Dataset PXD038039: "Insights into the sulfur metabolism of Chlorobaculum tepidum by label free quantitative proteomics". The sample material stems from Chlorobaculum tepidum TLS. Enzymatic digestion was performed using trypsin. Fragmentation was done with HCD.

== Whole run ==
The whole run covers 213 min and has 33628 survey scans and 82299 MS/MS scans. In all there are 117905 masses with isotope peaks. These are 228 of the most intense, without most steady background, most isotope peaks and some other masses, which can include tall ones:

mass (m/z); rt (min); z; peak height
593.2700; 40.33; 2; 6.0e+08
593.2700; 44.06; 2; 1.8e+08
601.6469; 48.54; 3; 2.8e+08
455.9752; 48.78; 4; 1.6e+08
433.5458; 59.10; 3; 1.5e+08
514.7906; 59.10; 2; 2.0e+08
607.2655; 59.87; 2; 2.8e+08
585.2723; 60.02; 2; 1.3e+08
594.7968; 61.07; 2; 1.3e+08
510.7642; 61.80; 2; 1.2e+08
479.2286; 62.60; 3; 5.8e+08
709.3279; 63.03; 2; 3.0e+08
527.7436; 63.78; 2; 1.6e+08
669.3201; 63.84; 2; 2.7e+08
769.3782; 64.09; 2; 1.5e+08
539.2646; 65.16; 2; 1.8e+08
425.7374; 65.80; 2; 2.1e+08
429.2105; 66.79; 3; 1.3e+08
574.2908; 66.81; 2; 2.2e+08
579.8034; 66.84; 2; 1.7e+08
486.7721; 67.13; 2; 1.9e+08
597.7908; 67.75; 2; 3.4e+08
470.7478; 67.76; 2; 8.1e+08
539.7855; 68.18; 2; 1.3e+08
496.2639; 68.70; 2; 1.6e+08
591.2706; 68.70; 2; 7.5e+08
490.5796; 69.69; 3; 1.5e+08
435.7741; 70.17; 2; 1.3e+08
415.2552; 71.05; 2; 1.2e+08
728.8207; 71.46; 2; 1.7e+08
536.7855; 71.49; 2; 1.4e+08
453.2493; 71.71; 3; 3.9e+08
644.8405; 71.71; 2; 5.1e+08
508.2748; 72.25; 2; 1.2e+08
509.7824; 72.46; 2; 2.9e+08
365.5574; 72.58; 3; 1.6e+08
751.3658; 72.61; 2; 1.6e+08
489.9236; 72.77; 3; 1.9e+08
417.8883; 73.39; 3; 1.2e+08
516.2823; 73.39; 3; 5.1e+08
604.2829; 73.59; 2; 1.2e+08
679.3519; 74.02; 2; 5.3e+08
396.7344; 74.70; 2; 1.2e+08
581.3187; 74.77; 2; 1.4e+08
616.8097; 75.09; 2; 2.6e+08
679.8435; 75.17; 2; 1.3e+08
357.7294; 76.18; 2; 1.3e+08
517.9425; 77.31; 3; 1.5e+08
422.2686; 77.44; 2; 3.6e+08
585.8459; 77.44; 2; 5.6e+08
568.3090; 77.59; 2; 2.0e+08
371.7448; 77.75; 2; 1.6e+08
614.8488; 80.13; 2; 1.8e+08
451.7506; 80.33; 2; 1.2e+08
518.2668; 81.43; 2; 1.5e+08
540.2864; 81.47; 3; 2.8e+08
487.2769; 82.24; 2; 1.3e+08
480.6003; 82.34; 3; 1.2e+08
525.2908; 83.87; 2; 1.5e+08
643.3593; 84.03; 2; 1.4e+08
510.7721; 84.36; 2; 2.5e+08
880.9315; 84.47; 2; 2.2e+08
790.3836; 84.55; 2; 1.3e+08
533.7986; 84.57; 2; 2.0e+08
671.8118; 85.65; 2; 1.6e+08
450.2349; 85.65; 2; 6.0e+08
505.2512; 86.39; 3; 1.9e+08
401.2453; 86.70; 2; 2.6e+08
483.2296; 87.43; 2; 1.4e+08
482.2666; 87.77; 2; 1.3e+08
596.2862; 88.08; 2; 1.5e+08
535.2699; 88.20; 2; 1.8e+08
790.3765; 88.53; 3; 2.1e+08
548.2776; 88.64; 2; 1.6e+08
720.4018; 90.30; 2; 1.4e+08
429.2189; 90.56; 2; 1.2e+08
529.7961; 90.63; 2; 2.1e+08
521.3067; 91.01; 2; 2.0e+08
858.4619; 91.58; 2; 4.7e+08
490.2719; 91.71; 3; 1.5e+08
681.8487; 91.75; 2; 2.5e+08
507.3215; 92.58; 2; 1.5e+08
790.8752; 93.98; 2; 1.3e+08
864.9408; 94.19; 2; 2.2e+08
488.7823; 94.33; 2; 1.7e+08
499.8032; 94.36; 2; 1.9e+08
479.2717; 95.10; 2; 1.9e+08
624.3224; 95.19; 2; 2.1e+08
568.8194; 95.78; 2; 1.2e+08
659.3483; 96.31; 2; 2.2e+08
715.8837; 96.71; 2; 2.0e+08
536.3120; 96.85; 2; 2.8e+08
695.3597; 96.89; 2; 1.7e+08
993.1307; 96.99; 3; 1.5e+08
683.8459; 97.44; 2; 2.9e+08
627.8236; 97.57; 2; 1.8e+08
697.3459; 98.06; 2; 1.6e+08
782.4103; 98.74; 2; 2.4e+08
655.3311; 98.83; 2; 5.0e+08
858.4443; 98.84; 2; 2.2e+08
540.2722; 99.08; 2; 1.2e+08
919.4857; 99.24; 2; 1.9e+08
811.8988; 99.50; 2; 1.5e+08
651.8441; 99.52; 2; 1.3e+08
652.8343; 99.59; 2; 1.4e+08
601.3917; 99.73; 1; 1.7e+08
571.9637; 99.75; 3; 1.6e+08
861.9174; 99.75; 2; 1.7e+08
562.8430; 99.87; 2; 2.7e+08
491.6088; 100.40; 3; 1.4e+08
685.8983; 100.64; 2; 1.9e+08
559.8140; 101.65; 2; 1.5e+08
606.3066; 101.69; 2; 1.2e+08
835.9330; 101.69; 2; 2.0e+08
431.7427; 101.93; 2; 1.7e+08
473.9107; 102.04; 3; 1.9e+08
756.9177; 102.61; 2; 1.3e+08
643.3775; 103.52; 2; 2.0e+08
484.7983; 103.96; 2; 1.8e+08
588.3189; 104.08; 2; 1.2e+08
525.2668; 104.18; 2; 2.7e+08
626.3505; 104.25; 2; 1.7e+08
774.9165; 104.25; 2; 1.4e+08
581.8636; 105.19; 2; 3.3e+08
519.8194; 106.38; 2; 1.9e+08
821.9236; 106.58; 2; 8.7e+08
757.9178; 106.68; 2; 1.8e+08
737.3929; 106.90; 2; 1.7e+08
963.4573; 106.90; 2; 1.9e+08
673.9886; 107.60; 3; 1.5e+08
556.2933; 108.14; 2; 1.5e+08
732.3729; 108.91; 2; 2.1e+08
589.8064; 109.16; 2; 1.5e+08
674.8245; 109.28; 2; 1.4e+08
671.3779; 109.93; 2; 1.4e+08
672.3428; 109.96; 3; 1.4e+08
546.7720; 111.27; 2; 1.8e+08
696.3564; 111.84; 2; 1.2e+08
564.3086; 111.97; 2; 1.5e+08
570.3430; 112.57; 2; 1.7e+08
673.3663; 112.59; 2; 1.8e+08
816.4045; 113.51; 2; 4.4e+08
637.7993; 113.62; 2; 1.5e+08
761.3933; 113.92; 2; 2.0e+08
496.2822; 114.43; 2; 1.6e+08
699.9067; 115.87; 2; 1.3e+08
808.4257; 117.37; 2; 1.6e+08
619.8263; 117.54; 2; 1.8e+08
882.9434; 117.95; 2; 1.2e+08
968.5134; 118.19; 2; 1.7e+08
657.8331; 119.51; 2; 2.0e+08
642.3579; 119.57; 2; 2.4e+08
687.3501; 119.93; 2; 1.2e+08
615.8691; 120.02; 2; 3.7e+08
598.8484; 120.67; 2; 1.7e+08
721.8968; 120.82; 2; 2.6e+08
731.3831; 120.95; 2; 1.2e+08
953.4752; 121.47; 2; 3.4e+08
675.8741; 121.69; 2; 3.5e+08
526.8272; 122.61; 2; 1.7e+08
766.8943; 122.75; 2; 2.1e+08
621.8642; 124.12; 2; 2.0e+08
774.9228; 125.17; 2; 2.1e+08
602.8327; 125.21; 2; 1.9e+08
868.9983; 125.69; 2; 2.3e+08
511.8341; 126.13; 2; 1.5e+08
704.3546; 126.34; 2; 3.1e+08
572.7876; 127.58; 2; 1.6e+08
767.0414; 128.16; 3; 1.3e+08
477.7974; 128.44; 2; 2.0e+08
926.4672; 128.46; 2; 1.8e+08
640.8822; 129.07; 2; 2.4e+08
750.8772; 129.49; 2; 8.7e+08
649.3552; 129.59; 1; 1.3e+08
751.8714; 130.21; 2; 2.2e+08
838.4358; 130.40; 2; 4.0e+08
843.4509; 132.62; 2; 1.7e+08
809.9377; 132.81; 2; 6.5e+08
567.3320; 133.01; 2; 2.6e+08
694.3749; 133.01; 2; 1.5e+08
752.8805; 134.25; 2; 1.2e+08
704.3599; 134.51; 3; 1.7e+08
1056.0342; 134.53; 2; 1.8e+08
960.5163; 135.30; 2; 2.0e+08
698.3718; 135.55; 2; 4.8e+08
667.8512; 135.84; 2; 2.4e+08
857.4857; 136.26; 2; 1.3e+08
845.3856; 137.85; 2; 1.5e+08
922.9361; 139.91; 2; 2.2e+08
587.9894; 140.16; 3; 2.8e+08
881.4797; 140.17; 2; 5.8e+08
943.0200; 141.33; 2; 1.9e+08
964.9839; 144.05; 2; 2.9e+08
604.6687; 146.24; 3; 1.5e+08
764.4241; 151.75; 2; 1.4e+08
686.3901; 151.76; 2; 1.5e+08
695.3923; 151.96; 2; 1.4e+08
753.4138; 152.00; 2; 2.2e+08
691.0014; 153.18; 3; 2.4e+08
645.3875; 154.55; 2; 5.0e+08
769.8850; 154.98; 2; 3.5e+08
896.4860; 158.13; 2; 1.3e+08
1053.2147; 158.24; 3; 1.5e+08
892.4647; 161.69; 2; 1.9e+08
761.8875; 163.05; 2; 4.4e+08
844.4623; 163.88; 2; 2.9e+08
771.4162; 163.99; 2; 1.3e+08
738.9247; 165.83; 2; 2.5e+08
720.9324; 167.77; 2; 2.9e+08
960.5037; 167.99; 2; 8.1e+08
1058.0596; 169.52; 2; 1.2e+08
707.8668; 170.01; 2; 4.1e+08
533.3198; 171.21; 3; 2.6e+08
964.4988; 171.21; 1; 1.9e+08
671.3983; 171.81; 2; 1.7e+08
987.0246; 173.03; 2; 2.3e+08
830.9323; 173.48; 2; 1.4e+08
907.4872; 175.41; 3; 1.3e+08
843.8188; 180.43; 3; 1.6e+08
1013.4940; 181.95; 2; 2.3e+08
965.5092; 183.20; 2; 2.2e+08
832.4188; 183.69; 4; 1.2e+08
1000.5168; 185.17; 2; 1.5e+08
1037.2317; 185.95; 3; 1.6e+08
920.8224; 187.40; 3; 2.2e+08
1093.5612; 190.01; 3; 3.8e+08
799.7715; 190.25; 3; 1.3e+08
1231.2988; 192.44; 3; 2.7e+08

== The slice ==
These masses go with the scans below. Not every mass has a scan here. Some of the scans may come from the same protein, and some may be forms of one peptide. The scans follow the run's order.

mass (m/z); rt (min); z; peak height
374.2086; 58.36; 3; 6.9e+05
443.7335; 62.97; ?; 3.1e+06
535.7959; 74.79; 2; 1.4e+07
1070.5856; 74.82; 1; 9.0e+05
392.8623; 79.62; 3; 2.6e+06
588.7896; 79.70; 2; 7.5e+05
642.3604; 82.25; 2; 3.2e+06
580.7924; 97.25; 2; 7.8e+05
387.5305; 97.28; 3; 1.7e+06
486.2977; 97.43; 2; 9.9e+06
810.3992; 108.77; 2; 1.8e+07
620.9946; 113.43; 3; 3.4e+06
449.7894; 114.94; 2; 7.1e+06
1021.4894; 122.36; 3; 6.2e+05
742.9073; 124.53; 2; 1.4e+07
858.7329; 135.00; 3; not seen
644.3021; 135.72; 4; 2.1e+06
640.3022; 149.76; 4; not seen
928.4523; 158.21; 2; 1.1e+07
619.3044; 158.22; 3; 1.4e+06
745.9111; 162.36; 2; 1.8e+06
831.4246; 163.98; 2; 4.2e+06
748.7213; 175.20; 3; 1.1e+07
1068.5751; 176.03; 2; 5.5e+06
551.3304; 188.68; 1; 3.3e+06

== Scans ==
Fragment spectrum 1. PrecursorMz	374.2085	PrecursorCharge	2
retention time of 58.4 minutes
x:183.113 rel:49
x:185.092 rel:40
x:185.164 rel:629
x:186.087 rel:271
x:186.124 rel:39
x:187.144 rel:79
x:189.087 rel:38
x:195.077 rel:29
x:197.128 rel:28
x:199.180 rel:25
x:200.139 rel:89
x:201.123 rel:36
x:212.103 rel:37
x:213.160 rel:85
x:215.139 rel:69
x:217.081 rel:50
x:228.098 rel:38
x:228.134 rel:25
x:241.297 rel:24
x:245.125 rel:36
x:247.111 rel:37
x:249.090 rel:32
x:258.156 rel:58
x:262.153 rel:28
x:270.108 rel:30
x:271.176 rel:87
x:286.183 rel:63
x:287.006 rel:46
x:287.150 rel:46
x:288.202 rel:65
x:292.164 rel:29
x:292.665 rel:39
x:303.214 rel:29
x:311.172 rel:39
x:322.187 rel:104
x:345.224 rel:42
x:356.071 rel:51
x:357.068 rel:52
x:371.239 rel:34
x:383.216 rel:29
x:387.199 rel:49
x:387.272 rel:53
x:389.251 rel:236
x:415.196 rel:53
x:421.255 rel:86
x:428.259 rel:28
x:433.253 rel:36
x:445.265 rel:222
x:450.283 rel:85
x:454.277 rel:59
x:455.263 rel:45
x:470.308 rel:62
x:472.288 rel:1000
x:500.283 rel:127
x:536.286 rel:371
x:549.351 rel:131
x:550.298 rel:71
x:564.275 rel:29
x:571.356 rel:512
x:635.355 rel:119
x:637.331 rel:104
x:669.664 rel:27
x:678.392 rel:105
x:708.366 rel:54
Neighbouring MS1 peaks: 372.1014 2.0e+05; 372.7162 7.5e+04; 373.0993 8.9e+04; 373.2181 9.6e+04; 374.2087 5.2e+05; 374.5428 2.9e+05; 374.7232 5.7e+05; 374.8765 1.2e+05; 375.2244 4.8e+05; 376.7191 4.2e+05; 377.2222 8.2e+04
Suggested sequence: unknown

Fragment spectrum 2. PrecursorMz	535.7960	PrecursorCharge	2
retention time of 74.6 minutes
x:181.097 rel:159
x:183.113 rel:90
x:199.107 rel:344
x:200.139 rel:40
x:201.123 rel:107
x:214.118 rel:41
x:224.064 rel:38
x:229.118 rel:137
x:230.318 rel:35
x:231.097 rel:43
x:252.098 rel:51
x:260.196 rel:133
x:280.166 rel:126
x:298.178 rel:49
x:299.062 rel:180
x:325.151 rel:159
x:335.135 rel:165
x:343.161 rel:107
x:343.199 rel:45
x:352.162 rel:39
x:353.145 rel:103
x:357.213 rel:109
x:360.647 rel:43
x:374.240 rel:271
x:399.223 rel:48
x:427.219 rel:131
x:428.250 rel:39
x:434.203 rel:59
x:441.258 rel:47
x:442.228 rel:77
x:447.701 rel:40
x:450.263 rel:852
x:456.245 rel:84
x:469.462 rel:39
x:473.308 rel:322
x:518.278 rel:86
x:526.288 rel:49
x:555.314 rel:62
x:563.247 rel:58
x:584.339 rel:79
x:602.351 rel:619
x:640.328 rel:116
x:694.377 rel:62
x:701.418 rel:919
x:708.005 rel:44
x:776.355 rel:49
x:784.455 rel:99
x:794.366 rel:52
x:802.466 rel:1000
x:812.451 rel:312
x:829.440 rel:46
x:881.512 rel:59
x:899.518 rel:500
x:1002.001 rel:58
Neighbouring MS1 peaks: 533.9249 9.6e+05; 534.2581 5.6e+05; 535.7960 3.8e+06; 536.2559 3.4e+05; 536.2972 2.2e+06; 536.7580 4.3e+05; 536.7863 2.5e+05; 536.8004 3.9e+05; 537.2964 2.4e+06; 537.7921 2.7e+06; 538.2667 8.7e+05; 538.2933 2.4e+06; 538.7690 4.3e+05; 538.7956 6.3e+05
Suggested sequence: GNPTVEVNLK - 0.99
Protein: Enolase 1 (eno1, Q8KB35)
Peak identities: 181.097 PT-H2O internal, 183.113 TV-H2O internal, 199.107 PT internal, 201.123 TV internal, 214.118 VN internal, 229.118 VE internal, 252.098 b3-NH3, 260.196 y2, 280.166 PTV-H2O internal, 298.178 PTV internal, 325.151 EVN-H2O internal, 343.161 EVN internal, 352.162 b4-H2O, 353.145 b4-NH3, 357.213 y3-NH3, 374.240 y3, 427.219 PTVE internal, 441.258 y8-H2O²⁺, 442.228 VEVN internal, 450.263 y8²⁺, 456.245 EVNL internal, 473.308 y4, 526.288 PTVEV internal, 584.339 y5-H2O, 602.351 y5, 640.328 PTVEVN internal, 701.418 y6, 784.455 y7-H2O, 794.366 b8-NH3, 802.466 y7, 881.512 y8-H2O, 899.518 y8

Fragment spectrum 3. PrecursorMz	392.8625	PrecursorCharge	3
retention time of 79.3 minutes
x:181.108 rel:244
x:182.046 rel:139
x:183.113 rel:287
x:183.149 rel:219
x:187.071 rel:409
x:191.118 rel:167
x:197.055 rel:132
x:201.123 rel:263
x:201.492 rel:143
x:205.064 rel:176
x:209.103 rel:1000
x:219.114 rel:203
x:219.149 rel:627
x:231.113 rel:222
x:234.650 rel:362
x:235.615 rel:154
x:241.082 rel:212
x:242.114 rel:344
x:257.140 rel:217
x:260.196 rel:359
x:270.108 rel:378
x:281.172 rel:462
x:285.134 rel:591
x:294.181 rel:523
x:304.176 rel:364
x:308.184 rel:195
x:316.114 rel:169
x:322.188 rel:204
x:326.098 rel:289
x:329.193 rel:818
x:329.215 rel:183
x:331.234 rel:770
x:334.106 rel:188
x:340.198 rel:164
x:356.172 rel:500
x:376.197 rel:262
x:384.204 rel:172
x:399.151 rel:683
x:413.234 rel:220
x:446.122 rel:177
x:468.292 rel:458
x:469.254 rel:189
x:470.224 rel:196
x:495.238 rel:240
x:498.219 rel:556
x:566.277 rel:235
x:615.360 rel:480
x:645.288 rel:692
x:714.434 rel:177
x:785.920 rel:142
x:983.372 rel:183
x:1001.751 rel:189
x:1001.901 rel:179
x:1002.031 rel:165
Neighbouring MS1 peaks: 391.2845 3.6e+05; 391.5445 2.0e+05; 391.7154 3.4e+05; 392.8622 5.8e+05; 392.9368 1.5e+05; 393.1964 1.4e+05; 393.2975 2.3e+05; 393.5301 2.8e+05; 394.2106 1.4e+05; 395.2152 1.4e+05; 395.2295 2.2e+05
Suggested sequence: M[Oxidation]GEEVFHALK - 0.99
Protein: Enolase 1 (eno1, Q8KB35)
Peak identities: 205.064 b2, 234.650 y4²⁺, 260.196 y2, 270.108 b3-CH4SO, 308.184 y5²⁺, 331.234 y3, 334.106 b3, 399.151 b4-CH4SO, 413.234 y7-H2O²⁺, 468.292 y4, 498.219 b5-CH4SO, 615.360 y5, 645.288 b6-CH4SO, 714.434 y6

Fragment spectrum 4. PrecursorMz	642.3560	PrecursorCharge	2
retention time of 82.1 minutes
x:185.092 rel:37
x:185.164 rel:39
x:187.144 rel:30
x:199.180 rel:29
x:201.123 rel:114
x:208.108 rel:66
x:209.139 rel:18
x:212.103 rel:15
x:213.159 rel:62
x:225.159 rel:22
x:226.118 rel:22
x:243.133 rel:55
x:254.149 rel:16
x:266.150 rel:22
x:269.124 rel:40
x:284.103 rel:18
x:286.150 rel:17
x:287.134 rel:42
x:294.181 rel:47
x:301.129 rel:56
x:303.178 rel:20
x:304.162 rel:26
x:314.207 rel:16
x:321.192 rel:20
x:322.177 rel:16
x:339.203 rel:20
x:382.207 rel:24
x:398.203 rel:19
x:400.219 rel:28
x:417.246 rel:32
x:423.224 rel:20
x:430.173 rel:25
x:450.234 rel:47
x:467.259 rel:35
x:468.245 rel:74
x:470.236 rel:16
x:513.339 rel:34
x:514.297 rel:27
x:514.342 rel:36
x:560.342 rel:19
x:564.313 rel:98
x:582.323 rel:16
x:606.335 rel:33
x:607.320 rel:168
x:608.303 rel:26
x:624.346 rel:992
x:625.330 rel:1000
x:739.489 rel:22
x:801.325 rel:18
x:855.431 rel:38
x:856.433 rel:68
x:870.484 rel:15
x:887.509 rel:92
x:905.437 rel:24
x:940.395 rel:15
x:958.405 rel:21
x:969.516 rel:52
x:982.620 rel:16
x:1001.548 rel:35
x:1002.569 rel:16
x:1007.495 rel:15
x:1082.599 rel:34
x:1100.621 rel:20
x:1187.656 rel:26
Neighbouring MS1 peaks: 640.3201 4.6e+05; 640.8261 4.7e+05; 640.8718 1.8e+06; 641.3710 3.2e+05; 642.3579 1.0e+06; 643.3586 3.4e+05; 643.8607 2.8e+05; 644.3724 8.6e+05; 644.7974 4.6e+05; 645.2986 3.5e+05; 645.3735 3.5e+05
Suggested sequence: not identified

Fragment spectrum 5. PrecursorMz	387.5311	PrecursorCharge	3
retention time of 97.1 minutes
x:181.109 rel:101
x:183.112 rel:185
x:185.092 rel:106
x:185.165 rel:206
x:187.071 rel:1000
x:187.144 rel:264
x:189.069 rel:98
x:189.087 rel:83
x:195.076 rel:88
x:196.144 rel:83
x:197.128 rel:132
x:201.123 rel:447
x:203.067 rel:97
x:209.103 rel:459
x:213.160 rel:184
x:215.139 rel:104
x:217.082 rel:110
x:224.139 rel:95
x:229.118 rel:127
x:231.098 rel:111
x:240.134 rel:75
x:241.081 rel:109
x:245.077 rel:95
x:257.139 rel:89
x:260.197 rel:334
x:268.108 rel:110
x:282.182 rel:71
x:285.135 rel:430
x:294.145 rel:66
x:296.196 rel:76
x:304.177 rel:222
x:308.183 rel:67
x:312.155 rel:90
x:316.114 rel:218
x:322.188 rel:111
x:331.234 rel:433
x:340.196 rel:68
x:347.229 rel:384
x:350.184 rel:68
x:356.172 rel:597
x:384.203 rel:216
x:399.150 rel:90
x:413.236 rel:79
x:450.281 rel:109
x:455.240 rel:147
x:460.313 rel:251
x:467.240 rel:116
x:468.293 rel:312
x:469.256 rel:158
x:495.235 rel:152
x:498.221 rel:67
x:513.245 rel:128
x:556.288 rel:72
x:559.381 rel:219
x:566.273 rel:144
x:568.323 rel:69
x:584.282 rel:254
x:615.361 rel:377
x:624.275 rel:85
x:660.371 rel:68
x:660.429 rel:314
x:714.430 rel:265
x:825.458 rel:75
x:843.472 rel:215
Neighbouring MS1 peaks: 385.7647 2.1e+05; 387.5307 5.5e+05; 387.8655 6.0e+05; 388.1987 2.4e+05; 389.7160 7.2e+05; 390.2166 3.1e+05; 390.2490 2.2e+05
Compared with scan 3, the neutral mass is about 15.99 Da lighter. Recurring here: that scan's y2, y3, y4, y5, y5²⁺ and y6. Moved by the same mass: scan 3's b2 to 189.069.
Suggested sequence: MGEEVFHALK - 0.99
Protein: Enolase 1 (eno1, Q8KB35)
Peak identities: 189.069 b2, 260.197 y2, 308.183 y5²⁺, 331.234 y3, 413.236 y7-H2O²⁺, 450.281 y4-H2O, 468.293 y4, 615.361 y5, 714.430 y6, 825.458 y7-H2O, 843.472 y7

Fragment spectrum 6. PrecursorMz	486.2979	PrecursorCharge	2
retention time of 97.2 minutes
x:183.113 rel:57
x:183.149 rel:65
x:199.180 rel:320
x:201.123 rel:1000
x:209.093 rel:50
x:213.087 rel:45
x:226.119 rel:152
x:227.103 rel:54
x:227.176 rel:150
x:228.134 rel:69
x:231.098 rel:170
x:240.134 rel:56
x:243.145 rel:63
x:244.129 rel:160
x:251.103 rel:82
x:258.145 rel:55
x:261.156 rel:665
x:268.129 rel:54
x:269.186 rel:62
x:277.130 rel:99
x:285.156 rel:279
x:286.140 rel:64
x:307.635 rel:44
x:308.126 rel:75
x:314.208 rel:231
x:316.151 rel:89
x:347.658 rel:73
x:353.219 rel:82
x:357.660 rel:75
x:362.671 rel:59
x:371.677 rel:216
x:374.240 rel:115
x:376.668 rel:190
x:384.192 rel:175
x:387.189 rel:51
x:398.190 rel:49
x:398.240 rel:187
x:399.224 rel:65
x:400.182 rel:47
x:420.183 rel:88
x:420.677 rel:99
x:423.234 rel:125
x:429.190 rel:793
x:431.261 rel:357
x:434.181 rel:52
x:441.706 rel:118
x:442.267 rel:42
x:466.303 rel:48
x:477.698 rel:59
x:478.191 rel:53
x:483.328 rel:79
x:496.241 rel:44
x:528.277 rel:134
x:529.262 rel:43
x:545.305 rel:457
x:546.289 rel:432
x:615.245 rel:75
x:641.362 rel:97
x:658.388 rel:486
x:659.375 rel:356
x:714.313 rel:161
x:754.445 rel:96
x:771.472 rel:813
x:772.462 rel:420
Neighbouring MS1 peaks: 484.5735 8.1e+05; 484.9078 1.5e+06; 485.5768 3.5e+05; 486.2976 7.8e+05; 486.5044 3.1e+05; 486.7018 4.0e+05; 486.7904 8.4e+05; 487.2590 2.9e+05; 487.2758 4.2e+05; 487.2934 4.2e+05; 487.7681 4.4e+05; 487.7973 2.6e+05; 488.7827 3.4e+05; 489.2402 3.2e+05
Suggested sequence: SILLNGINK - 0.99
Protein: Enolase 1 (eno1, Q8KB35)
Peak identities: 183.113 b2-H2O, 199.180 IL-CO internal, 201.123 b2, 227.176 IL internal, 228.134 LN internal, 243.145 y2-H2O, 244.129 y2-NH3, 261.156 y2, 285.156 LNG internal, 314.208 b3, 374.240 y3, 398.240 LLNG internal, 431.261 y4, 528.277 y5-NH3, 545.305 y5, 641.362 y6-NH3, 658.388 y6, 754.445 y7-NH3, 771.472 y7

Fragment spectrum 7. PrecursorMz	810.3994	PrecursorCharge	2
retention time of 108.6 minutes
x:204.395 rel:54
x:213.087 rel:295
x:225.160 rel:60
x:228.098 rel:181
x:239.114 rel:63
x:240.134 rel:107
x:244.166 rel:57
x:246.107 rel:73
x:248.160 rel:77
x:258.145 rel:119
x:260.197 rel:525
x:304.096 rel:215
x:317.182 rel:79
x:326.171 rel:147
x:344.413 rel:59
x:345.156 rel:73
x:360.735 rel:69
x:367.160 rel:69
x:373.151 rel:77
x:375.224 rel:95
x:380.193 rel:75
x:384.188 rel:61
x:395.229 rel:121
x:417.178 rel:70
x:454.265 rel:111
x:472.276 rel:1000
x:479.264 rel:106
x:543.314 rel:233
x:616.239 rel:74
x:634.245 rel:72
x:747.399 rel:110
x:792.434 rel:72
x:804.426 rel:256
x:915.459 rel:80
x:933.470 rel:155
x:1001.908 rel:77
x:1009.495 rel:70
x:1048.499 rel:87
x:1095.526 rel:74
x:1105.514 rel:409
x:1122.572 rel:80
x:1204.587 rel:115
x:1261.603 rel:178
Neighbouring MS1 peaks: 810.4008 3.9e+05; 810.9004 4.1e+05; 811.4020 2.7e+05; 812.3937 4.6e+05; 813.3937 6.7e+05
Suggested sequence: GLSTGVGDEGGFAPDLK - 0.99
Protein: Enolase 1 (eno1, Q8KB35)
Peak identities: 213.087 PD internal, 228.098 STG-H2O internal, 240.134 b3-H2O, 246.107 STG internal, 258.145 b3, 260.197 y2, 326.171 PDL internal, 375.224 y3, 454.265 y4-H2O, 472.276 y4, 543.314 y5, 747.399 y7, 804.426 y8, 915.459 y9-H2O, 933.470 y9, 1048.499 y10, 1105.514 y11, 1204.587 y12, 1261.603 y13

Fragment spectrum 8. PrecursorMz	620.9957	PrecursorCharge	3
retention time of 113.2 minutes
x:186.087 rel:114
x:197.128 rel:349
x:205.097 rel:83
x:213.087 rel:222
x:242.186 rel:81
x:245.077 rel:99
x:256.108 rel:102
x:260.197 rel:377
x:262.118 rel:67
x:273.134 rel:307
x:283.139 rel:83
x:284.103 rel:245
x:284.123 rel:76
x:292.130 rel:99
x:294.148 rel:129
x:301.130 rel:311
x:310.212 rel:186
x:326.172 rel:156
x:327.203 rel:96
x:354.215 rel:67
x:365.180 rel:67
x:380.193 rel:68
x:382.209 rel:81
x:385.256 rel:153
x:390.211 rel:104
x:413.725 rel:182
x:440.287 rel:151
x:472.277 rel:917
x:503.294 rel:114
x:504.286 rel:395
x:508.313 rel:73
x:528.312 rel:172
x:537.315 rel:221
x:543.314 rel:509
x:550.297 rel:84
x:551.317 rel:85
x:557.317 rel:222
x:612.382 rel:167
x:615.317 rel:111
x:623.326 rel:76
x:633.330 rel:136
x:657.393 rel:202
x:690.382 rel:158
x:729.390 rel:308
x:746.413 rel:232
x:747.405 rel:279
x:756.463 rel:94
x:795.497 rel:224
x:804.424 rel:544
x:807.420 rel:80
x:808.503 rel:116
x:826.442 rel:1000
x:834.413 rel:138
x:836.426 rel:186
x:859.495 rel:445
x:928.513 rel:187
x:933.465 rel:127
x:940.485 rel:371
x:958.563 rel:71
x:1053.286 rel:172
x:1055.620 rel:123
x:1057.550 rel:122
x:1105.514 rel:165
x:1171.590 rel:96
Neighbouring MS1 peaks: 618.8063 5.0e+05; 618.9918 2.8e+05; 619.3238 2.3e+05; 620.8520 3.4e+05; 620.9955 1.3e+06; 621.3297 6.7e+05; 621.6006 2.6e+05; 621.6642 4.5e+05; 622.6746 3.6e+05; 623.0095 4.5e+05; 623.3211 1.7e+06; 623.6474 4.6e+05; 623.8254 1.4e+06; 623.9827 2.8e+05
Compared with scan 7, this peptide measures about 241.18 Da heavier. Shared peaks include scan 7's y2, y4, y5, y7, y8, y9 and y11.
Suggested sequence: LKGLSTGVGDEGGFAPDLK - 0.99
Protein: Enolase 1 (eno1, Q8KB35)
Peak identities: 242.186 b2, 260.197 y2, 262.118 GGF internal, 284.123 APD internal, 326.172 PDL internal, 472.277 y4, 543.314 y5, 615.317 prec-NH3³⁺, 657.393 b7, 690.382 y6, 729.390 y7-H2O, 747.405 y7, 756.463 b8, 804.424 y8, 928.513 b10, 933.465 y9, 1057.550 b11, 1105.514 y11, 1171.590 b13
Probable second peptide in the scan: ANPVLLEPIM[Oxidation]K (2+, m/z 620.85): 186.087 b2, 283.139 b3, 294.148 y2, 382.209 b4, 504.286 y4, 633.330 y5, 746.413 y6, 859.495 y7, 958.563 y8, 1055.620 y9

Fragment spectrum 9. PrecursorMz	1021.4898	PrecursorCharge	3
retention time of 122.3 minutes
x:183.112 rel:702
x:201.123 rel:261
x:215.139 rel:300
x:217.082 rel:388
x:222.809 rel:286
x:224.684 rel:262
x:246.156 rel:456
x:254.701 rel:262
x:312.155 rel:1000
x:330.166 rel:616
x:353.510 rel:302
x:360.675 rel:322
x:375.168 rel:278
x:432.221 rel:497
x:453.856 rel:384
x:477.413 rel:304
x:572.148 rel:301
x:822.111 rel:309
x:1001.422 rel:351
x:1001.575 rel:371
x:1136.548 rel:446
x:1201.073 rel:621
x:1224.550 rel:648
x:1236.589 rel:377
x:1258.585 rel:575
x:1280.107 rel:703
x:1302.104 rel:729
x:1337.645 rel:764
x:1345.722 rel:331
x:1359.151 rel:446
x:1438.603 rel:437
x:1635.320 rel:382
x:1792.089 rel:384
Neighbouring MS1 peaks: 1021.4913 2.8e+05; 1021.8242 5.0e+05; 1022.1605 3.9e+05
Suggested sequence: no reliable match

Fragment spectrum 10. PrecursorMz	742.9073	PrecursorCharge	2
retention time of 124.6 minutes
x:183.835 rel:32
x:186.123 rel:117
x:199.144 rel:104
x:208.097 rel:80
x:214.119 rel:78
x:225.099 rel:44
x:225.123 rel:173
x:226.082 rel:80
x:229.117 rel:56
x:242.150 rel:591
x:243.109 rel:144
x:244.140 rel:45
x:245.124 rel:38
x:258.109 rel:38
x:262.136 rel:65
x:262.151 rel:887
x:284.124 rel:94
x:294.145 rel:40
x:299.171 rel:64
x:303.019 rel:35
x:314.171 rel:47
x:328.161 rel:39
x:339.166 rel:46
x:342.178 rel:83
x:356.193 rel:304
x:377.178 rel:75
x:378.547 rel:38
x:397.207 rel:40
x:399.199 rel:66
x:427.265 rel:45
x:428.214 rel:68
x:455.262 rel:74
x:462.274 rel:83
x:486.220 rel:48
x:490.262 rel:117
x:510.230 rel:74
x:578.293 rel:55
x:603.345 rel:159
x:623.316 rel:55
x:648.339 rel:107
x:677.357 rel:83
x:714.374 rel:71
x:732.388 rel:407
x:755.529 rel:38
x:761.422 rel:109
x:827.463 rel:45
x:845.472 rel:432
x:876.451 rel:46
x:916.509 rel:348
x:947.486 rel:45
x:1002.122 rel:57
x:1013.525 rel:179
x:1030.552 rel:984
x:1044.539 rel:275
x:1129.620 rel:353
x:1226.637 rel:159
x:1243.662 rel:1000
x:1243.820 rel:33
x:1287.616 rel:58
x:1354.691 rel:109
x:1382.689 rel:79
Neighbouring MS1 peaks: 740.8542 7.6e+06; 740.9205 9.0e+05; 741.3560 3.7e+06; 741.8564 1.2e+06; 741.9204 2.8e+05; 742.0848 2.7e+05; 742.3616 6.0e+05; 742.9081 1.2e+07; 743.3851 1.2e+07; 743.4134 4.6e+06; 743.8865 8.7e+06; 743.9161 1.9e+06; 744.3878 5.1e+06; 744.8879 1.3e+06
Suggested sequence: IQNVNAIEILDSR - 0.99
Protein: Enolase 1 (eno1, Q8KB35)
Peak identities: 186.123 NV-CO internal, 214.119 NV internal, 225.123 b2-NH3, 229.117 LD internal, 242.150 b2, 243.109 QN internal, 244.140 y2-H2O, 245.124 y2-NH3, 262.151 y2, 299.171 NAI internal, 314.171 AIE internal, 328.161 NVN internal, 339.166 b3-NH3, 342.178 QNV internal, 356.193 b3, 377.178 y3, 399.199 NVNA internal, 427.265 a4, 428.214 NAIE internal, 455.262 b4, 490.262 y4, 603.345 y5, 623.316 b6-NH3, 677.357 y12-H2O²⁺, 714.374 y6-H2O, 732.388 y6, 827.463 y7-H2O, 845.472 y7, 916.509 y8, 1013.525 y9-NH3, 1030.552 y9, 1129.620 y10, 1226.637 y11-NH3, 1243.662 y11, 1354.691 y12-NH3
Probable second peptide in the scan: VVENPADIGEAMLK (2+, m/z 743.38): 199.144 b2, 462.274 y4, 648.339 y6, 761.422 y7, 876.451 y8, 947.486 y9, 1044.539 y10, 1287.616 y12

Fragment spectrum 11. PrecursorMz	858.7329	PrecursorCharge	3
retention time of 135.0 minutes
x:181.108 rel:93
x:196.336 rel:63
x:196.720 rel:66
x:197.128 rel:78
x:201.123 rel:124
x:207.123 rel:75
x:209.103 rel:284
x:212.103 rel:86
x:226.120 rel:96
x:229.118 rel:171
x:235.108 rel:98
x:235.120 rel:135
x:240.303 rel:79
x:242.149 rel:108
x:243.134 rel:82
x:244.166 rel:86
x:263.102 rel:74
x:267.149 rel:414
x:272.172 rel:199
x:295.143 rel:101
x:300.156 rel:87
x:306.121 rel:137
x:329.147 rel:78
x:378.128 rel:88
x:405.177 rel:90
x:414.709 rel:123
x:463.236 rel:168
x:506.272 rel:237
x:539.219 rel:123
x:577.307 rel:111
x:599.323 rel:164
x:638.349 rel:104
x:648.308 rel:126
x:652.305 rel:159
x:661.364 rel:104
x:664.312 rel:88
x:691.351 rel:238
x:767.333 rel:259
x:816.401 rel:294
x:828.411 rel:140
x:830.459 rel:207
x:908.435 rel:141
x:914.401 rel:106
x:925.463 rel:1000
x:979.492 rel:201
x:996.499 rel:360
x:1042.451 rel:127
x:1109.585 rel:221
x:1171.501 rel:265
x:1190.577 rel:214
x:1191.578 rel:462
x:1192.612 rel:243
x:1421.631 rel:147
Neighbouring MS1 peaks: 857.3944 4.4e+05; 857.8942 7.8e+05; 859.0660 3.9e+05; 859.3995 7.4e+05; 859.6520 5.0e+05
Suggested sequence: HADNTIDFQEFM[Oxidation]IAPHNAPSFR - 0.99
Protein: Enolase 1 (eno1, Q8KB35)
Peak identities: 181.108 a2, 201.123 ID-CO internal, 207.123 PH-CO internal, 209.103 b2, 229.118 ID internal, 235.108 SF internal, 235.120 PH internal, 263.102 DF internal, 306.121 b3-H2O, 405.177 FQE internal, 414.709 y7²⁺, 463.236 y8²⁺, 506.272 y4, 539.219 b5, 577.307 y5, 652.305 b6, 691.351 y6, 767.333 b7, 828.411 y7, 908.435 y8-NH3, 914.401 b8, 925.463 y8, 996.499 y9, 1042.451 b9, 1109.585 y10, 1171.501 b10

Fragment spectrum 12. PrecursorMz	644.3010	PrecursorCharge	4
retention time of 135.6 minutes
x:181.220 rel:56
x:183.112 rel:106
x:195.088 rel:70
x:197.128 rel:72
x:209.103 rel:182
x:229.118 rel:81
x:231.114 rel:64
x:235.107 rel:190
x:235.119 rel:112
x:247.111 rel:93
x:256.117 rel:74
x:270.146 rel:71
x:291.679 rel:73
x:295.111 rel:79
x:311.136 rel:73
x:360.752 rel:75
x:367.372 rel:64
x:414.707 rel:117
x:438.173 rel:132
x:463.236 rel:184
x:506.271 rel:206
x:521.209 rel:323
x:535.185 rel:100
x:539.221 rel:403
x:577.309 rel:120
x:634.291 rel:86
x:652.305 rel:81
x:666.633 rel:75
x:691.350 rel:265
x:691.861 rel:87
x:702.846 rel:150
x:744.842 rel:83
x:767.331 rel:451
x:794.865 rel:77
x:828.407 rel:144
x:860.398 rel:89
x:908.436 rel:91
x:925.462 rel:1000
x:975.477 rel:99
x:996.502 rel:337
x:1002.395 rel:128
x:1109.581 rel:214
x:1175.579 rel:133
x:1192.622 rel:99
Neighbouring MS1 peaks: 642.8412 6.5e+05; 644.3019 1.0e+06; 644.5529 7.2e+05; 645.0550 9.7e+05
The same neutral mass as scan 11, at another charge. Recurring here: that scan's y5, y6, y7, y7²⁺, y8, y8²⁺, y9 and y10.
Suggested sequence: HADNTIDFQEFM[Oxidation]IAPHNAPSFR - 0.99
Protein: Enolase 1 (eno1, Q8KB35)
Peak identities: 209.103 b2, 229.118 ID internal, 235.107 SF internal, 235.119 PH internal, 295.111 FM[Oxidation] internal, 414.707 y7²⁺, 438.173 b4, 463.236 y8²⁺, 506.271 y4, 521.209 b5-H2O, 539.221 b5, 577.309 y5, 634.291 b6-H2O, 652.305 b6, 666.633 b17³⁺, 691.350 y6, 767.331 b7, 828.407 y7, 908.436 y8-NH3, 925.462 y8, 996.502 y9, 1109.581 y10, 1192.622 y11-CH4SO

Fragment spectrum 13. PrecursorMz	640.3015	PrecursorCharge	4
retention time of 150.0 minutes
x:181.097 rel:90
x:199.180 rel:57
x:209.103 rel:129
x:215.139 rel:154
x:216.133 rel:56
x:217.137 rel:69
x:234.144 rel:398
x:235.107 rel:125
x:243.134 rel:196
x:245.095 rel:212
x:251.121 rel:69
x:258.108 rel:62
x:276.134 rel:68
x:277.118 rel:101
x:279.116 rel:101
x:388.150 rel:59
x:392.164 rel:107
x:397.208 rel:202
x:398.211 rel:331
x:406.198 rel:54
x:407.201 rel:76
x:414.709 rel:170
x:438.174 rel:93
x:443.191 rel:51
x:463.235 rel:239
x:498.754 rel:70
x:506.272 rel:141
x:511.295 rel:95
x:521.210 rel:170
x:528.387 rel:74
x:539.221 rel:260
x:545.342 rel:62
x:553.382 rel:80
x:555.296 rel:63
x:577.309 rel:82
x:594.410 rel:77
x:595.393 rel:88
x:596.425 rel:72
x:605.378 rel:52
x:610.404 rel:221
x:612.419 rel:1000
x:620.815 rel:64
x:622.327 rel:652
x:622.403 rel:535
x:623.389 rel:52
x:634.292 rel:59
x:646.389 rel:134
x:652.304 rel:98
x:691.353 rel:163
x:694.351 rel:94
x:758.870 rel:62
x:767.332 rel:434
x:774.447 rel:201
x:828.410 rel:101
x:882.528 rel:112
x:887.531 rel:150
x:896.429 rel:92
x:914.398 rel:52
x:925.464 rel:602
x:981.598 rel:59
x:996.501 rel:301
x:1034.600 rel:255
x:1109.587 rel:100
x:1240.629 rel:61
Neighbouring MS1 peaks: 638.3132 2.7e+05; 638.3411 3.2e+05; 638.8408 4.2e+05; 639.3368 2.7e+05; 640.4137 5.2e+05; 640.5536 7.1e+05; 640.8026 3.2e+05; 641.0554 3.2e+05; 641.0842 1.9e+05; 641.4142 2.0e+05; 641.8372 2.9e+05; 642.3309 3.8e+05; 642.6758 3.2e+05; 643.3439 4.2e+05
Against scan 12, this peptide measures about 16.00 Da lighter. Recurring here: scan 12's y5, y6, y7, y7²⁺, y8, y8²⁺, y9 and y10.
Suggested sequence: HADNTIDFQEFMIAPHNAPSFR - 0.99
Protein: Enolase 1 (eno1, Q8KB35)
Peak identities: 209.103 b2, 406.198 y7-NH3²⁺, 414.709 y7²⁺, 438.174 b4, 463.235 y8²⁺, 498.754 y9²⁺, 506.272 y4, 521.210 b5-H2O, 539.221 b5, 555.296 y10²⁺, 577.309 y5, 620.815 y11²⁺, 634.292 b6-H2O, 652.304 b6, 691.353 y6, 694.351 y12²⁺, 758.870 y13²⁺, 767.332 b7, 828.410 y7, 896.429 y15²⁺, 914.398 b8, 925.464 y8, 996.501 y9, 1109.587 y10, 1240.629 y11

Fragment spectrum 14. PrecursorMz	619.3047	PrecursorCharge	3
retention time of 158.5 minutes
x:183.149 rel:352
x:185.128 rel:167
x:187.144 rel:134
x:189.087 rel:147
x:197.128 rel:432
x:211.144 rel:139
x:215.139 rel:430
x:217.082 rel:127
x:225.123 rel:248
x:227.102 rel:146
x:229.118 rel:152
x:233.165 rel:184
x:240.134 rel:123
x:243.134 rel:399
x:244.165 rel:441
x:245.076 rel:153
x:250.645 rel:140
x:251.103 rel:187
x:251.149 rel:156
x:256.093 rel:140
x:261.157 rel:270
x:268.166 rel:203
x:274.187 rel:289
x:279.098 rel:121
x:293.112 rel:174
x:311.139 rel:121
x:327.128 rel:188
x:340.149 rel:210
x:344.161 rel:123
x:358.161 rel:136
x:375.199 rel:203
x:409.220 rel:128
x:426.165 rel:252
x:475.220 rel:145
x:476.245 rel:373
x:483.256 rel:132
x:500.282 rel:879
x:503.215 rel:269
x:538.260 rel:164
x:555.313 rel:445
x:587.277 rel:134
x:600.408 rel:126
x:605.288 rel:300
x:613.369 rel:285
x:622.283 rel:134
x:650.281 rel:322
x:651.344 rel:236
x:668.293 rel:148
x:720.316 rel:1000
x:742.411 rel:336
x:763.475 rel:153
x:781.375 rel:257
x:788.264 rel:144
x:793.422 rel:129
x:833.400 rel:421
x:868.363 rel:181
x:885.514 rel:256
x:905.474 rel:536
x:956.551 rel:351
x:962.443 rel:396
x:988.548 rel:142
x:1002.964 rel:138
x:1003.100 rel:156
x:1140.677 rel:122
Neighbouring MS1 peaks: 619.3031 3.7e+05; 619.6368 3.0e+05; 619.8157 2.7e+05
Suggested sequence: ELDYFLIELDETNNK - 0.99
Protein: Enolase 1 (eno1, Q8KB35)
Peak identities: 215.139 a2, 225.123 b2-H2O, 243.134 b2, 261.157 y2, 340.149 b3-H2O, 358.161 b3, 375.199 y3, 426.165 DYF internal, 476.245 y4, 503.215 b4-H2O, 587.277 y5-H2O, 605.288 y5, 650.281 b5-H2O, 668.293 b5, 720.316 y6, 781.375 b6, 833.400 y7, 962.443 y8

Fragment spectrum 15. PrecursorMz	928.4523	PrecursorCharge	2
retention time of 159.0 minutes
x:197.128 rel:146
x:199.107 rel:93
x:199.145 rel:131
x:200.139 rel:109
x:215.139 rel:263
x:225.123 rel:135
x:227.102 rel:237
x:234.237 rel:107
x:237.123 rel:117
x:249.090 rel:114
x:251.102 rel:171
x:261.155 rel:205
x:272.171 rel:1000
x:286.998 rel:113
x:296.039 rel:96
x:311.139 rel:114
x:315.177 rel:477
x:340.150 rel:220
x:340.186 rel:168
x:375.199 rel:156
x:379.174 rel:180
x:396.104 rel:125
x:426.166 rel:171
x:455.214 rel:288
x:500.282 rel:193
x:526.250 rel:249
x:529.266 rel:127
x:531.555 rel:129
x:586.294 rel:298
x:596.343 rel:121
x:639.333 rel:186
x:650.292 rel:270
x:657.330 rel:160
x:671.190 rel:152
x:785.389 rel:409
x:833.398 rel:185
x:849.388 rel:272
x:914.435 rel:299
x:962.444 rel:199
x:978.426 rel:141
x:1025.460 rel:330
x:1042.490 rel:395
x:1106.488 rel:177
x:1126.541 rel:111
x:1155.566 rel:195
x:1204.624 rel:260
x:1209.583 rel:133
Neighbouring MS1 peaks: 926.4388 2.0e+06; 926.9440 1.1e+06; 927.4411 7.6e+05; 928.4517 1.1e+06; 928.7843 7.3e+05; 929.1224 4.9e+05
Same neutral mass as scan 14, at another charge. Recurring here: that scan's y2, y3, y7 and y8.
Suggested sequence: ELDYFLIELDETNNK - 0.90
Protein: Enolase 1 (eno1, Q8KB35)
Peak identities: 215.139 a2, 225.123 b2-H2O, 261.155 y2, 340.150 b3-H2O, 375.199 y3, 426.166 DYF internal, 529.266 y9-H2O²⁺, 586.294 y10-NH3²⁺, 650.292 b5-H2O, 833.398 y7, 962.444 y8
Probable second peptide in the scan: KIPELDALTM[Oxidation]SYNAIQEGAAGVDM[Oxidation]GR (3+, m/z 928.12): 379.174 y3, 849.388 y9, 978.426 y10, 1106.488 y11

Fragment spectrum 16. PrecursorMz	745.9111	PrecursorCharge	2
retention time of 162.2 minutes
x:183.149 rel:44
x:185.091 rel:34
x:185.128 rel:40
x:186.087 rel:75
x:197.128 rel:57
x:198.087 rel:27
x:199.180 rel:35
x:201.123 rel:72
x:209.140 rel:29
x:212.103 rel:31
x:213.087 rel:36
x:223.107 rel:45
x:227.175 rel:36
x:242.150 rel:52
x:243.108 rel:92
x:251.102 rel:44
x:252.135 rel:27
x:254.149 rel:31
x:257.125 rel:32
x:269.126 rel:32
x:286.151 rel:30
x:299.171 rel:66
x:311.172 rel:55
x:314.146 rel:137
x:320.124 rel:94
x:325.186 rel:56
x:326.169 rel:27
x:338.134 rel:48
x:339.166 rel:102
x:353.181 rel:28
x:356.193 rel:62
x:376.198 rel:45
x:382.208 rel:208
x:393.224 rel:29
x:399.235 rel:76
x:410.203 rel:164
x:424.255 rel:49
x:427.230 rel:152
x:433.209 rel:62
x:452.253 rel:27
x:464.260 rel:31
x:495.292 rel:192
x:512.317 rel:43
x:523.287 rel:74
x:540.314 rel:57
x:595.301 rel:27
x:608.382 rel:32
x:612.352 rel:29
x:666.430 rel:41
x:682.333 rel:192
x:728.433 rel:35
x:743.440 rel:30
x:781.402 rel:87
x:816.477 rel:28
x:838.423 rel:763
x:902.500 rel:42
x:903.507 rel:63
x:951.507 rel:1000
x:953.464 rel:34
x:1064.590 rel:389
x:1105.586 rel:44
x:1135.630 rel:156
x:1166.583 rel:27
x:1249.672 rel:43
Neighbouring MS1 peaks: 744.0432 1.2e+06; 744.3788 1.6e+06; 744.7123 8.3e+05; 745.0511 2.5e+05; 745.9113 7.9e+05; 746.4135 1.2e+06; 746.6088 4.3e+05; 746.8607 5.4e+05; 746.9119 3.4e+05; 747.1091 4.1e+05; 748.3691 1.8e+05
Suggested sequence: LGANAILGVSMAFAR - 0.99
Protein: Enolase 1 (eno1, Q8KB35)
Peak identities: 185.128 AI internal, 186.087 AN internal, 199.180 IL-CO internal, 227.175 IL internal, 242.150 b3, 243.108 GAN internal, 257.125 ANA internal, 299.171 NAI internal, 314.146 GANA internal, 339.166 b4-NH3, 356.193 b4, 376.198 y3-NH3, 393.224 y3, 399.235 a5, 410.203 b5-NH3, 427.230 b5, 464.260 y4, 512.317 a6, 523.287 b6-NH3, 540.314 b6, 595.301 y5, 682.333 y6, 781.402 y7, 838.423 y8, 951.507 y9, 1064.590 y10, 1135.630 y11, 1249.672 y12

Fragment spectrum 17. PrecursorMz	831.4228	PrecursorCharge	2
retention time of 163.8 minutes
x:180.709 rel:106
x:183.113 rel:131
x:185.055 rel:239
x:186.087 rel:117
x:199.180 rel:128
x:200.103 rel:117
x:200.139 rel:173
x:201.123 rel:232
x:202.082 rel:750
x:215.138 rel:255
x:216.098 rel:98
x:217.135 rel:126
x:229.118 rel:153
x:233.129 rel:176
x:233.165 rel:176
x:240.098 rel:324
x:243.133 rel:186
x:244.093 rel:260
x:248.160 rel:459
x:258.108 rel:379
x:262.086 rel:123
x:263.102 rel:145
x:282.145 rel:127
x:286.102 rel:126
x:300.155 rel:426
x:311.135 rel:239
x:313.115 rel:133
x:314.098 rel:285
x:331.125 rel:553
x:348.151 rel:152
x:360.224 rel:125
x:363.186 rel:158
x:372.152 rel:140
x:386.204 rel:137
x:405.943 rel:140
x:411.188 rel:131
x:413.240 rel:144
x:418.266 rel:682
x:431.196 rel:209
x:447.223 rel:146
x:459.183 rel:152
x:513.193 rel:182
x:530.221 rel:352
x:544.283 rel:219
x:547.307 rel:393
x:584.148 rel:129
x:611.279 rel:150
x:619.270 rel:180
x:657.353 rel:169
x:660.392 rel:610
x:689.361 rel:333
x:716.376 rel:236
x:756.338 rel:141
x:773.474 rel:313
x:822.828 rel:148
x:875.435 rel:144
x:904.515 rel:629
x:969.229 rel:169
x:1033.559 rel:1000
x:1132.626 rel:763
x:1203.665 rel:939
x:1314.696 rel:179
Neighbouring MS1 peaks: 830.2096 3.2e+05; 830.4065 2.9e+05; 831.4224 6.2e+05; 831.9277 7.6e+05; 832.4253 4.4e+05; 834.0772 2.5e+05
Suggested sequence: SNEQAVEMILEGITK - 0.99
Protein: Enolase 1 (eno1, Q8KB35)
Peak identities: 185.055 b2-NH3, 200.103 QA internal, 201.123 VE-CO internal, 202.082 b2, 215.138 IT internal, 216.098 NE-CO internal, 229.118 VE internal, 240.098 EQ-H2O internal, 243.133 LE internal, 244.093 NE internal, 248.160 y2, 258.108 EQ internal, 282.145 AVE-H2O internal, 300.155 AVE internal, 313.115 b3-H2O, 314.098 b3-NH3, 331.125 b3, 372.152 NEQ internal, 413.240 ILEG internal, 418.266 y4, 431.196 AVEM internal, 459.183 b4, 513.193 b5-NH3, 530.221 b5, 547.307 y5, 611.279 b6-H2O, 660.392 y6, 773.474 y7, 904.515 y8, 1033.559 y9, 1132.626 y10, 1203.665 y11, 1314.696 y12-NH3

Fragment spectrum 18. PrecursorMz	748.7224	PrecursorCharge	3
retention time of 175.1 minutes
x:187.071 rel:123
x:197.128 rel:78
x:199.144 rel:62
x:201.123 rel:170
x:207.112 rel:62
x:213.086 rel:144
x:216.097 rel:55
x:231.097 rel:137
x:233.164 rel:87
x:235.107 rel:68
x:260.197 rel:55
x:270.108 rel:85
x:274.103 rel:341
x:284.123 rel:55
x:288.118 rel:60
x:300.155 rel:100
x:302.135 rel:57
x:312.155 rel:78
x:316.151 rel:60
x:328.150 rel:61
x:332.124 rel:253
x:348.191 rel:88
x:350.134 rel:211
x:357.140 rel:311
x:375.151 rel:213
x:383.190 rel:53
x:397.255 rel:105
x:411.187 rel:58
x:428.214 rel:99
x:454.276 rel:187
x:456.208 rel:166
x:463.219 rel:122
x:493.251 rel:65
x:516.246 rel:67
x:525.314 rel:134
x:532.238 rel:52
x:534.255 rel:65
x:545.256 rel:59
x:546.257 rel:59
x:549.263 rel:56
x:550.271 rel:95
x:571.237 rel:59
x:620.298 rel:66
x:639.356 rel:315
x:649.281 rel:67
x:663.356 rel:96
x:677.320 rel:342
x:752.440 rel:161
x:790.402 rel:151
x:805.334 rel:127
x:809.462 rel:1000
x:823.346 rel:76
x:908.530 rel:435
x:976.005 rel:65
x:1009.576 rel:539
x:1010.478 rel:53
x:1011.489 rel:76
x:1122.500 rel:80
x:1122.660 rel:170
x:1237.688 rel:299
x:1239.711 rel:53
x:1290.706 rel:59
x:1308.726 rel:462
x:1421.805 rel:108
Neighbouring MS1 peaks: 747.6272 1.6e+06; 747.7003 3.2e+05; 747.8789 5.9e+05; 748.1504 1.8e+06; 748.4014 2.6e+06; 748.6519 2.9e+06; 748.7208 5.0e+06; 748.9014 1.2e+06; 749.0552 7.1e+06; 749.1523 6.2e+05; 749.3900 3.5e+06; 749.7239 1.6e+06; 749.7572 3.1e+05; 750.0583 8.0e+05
Suggested sequence: SGETVDSFIADLTVGINAGHLK - 0.99
Protein: Enolase 1 (eno1, Q8KB35)
Peak identities: 187.071 GE internal, 201.123 TV internal, 207.112 SF-CO internal, 213.086 ET-H2O internal, 231.097 ET internal, 235.107 SF internal, 260.197 y2, 270.108 GET-H2O internal, 274.103 b3, 284.123 VDS-H2O internal, 288.118 GET internal, 300.155 IAD internal, 302.135 VDS internal, 316.151 TVD internal, 332.124 DSF-H2O internal, 348.191 SFI internal, 350.134 DSF internal, 357.140 b4-H2O, 375.151 b4, 397.255 y3, 454.276 y4, 456.208 b5-H2O, 463.219 DSFI internal, 525.314 y5, 571.237 b6-H2O, 639.356 y6, 752.440 y7, 805.334 b8-H2O, 809.462 y8, 823.346 b8, 908.530 y9, 1009.576 y10, 1122.500 b11, 1122.660 y11, 1237.688 y12, 1290.706 y13-H2O, 1308.726 y13, 1421.805 y14

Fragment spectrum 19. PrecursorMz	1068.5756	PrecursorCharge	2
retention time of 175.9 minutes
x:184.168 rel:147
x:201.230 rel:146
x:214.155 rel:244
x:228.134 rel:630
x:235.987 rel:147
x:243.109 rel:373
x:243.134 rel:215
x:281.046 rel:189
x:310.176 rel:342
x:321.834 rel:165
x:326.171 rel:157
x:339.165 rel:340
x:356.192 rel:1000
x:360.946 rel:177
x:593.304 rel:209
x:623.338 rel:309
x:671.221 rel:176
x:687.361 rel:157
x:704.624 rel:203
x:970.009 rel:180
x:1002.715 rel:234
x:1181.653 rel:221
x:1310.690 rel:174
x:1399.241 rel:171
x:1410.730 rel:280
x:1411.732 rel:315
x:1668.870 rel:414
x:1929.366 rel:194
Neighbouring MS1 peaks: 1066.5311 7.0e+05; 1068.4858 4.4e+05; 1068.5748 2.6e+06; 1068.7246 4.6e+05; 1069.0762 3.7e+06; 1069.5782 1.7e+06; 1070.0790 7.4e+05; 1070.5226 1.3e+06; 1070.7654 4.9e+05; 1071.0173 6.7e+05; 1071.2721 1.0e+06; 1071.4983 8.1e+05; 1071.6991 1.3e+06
Suggested sequence: LNQIGTVTETLETIELAYK - 0.90
Protein: Enolase 1 (eno1, Q8KB35)
Peak identities: 228.134 b2, 310.176 y2, 339.165 b3-NH3, 356.192 b3, 623.338 y5, 1410.730 y12, 1411.732 y12 isotope

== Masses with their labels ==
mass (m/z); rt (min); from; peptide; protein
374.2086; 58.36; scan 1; unassigned; -
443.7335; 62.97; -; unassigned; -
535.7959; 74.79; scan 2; GNPTVEVNLK; eno1
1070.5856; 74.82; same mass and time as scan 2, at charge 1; GNPTVEVNLK; eno1
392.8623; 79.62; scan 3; M[Oxidation]GEEVFHALK; eno1
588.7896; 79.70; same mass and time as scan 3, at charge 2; M[Oxidation]GEEVFHALK; eno1
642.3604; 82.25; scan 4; unassigned; -
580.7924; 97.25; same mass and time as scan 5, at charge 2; MGEEVFHALK; eno1
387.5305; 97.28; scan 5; MGEEVFHALK; eno1
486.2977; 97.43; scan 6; SILLNGINK; eno1
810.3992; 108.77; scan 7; GLSTGVGDEGGFAPDLK; eno1
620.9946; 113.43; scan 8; LKGLSTGVGDEGGFAPDLK; eno1
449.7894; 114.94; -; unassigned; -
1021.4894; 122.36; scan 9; unassigned; -
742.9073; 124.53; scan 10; IQNVNAIEILDSR; eno1
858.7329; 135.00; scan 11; HADNTIDFQEFM[Oxidation]IAPHNAPSFR; eno1
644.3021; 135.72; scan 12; HADNTIDFQEFM[Oxidation]IAPHNAPSFR; eno1
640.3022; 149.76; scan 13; HADNTIDFQEFMIAPHNAPSFR; eno1
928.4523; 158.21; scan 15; ELDYFLIELDETNNK; eno1
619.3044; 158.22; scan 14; ELDYFLIELDETNNK; eno1
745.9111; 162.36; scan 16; LGANAILGVSMAFAR; eno1
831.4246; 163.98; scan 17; SNEQAVEMILEGITK; eno1
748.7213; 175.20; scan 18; SGETVDSFIADLTVGINAGHLK; eno1
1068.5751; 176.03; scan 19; LNQIGTVTETLETIELAYK; eno1
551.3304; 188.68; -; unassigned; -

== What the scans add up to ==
- Scans 2, 3, 5, 6, 7, 8, 10, 11, 12, 13, 14, 15, 16, 17, 18 and 19: 12 peptides of Enolase 1 (eno1, Q8KB35). These scans cover residues 3-25, 88-102, 105-119, 154-175, 180-189, 194-227, 320-328, 338-356 and 367-388 of its 427 residues.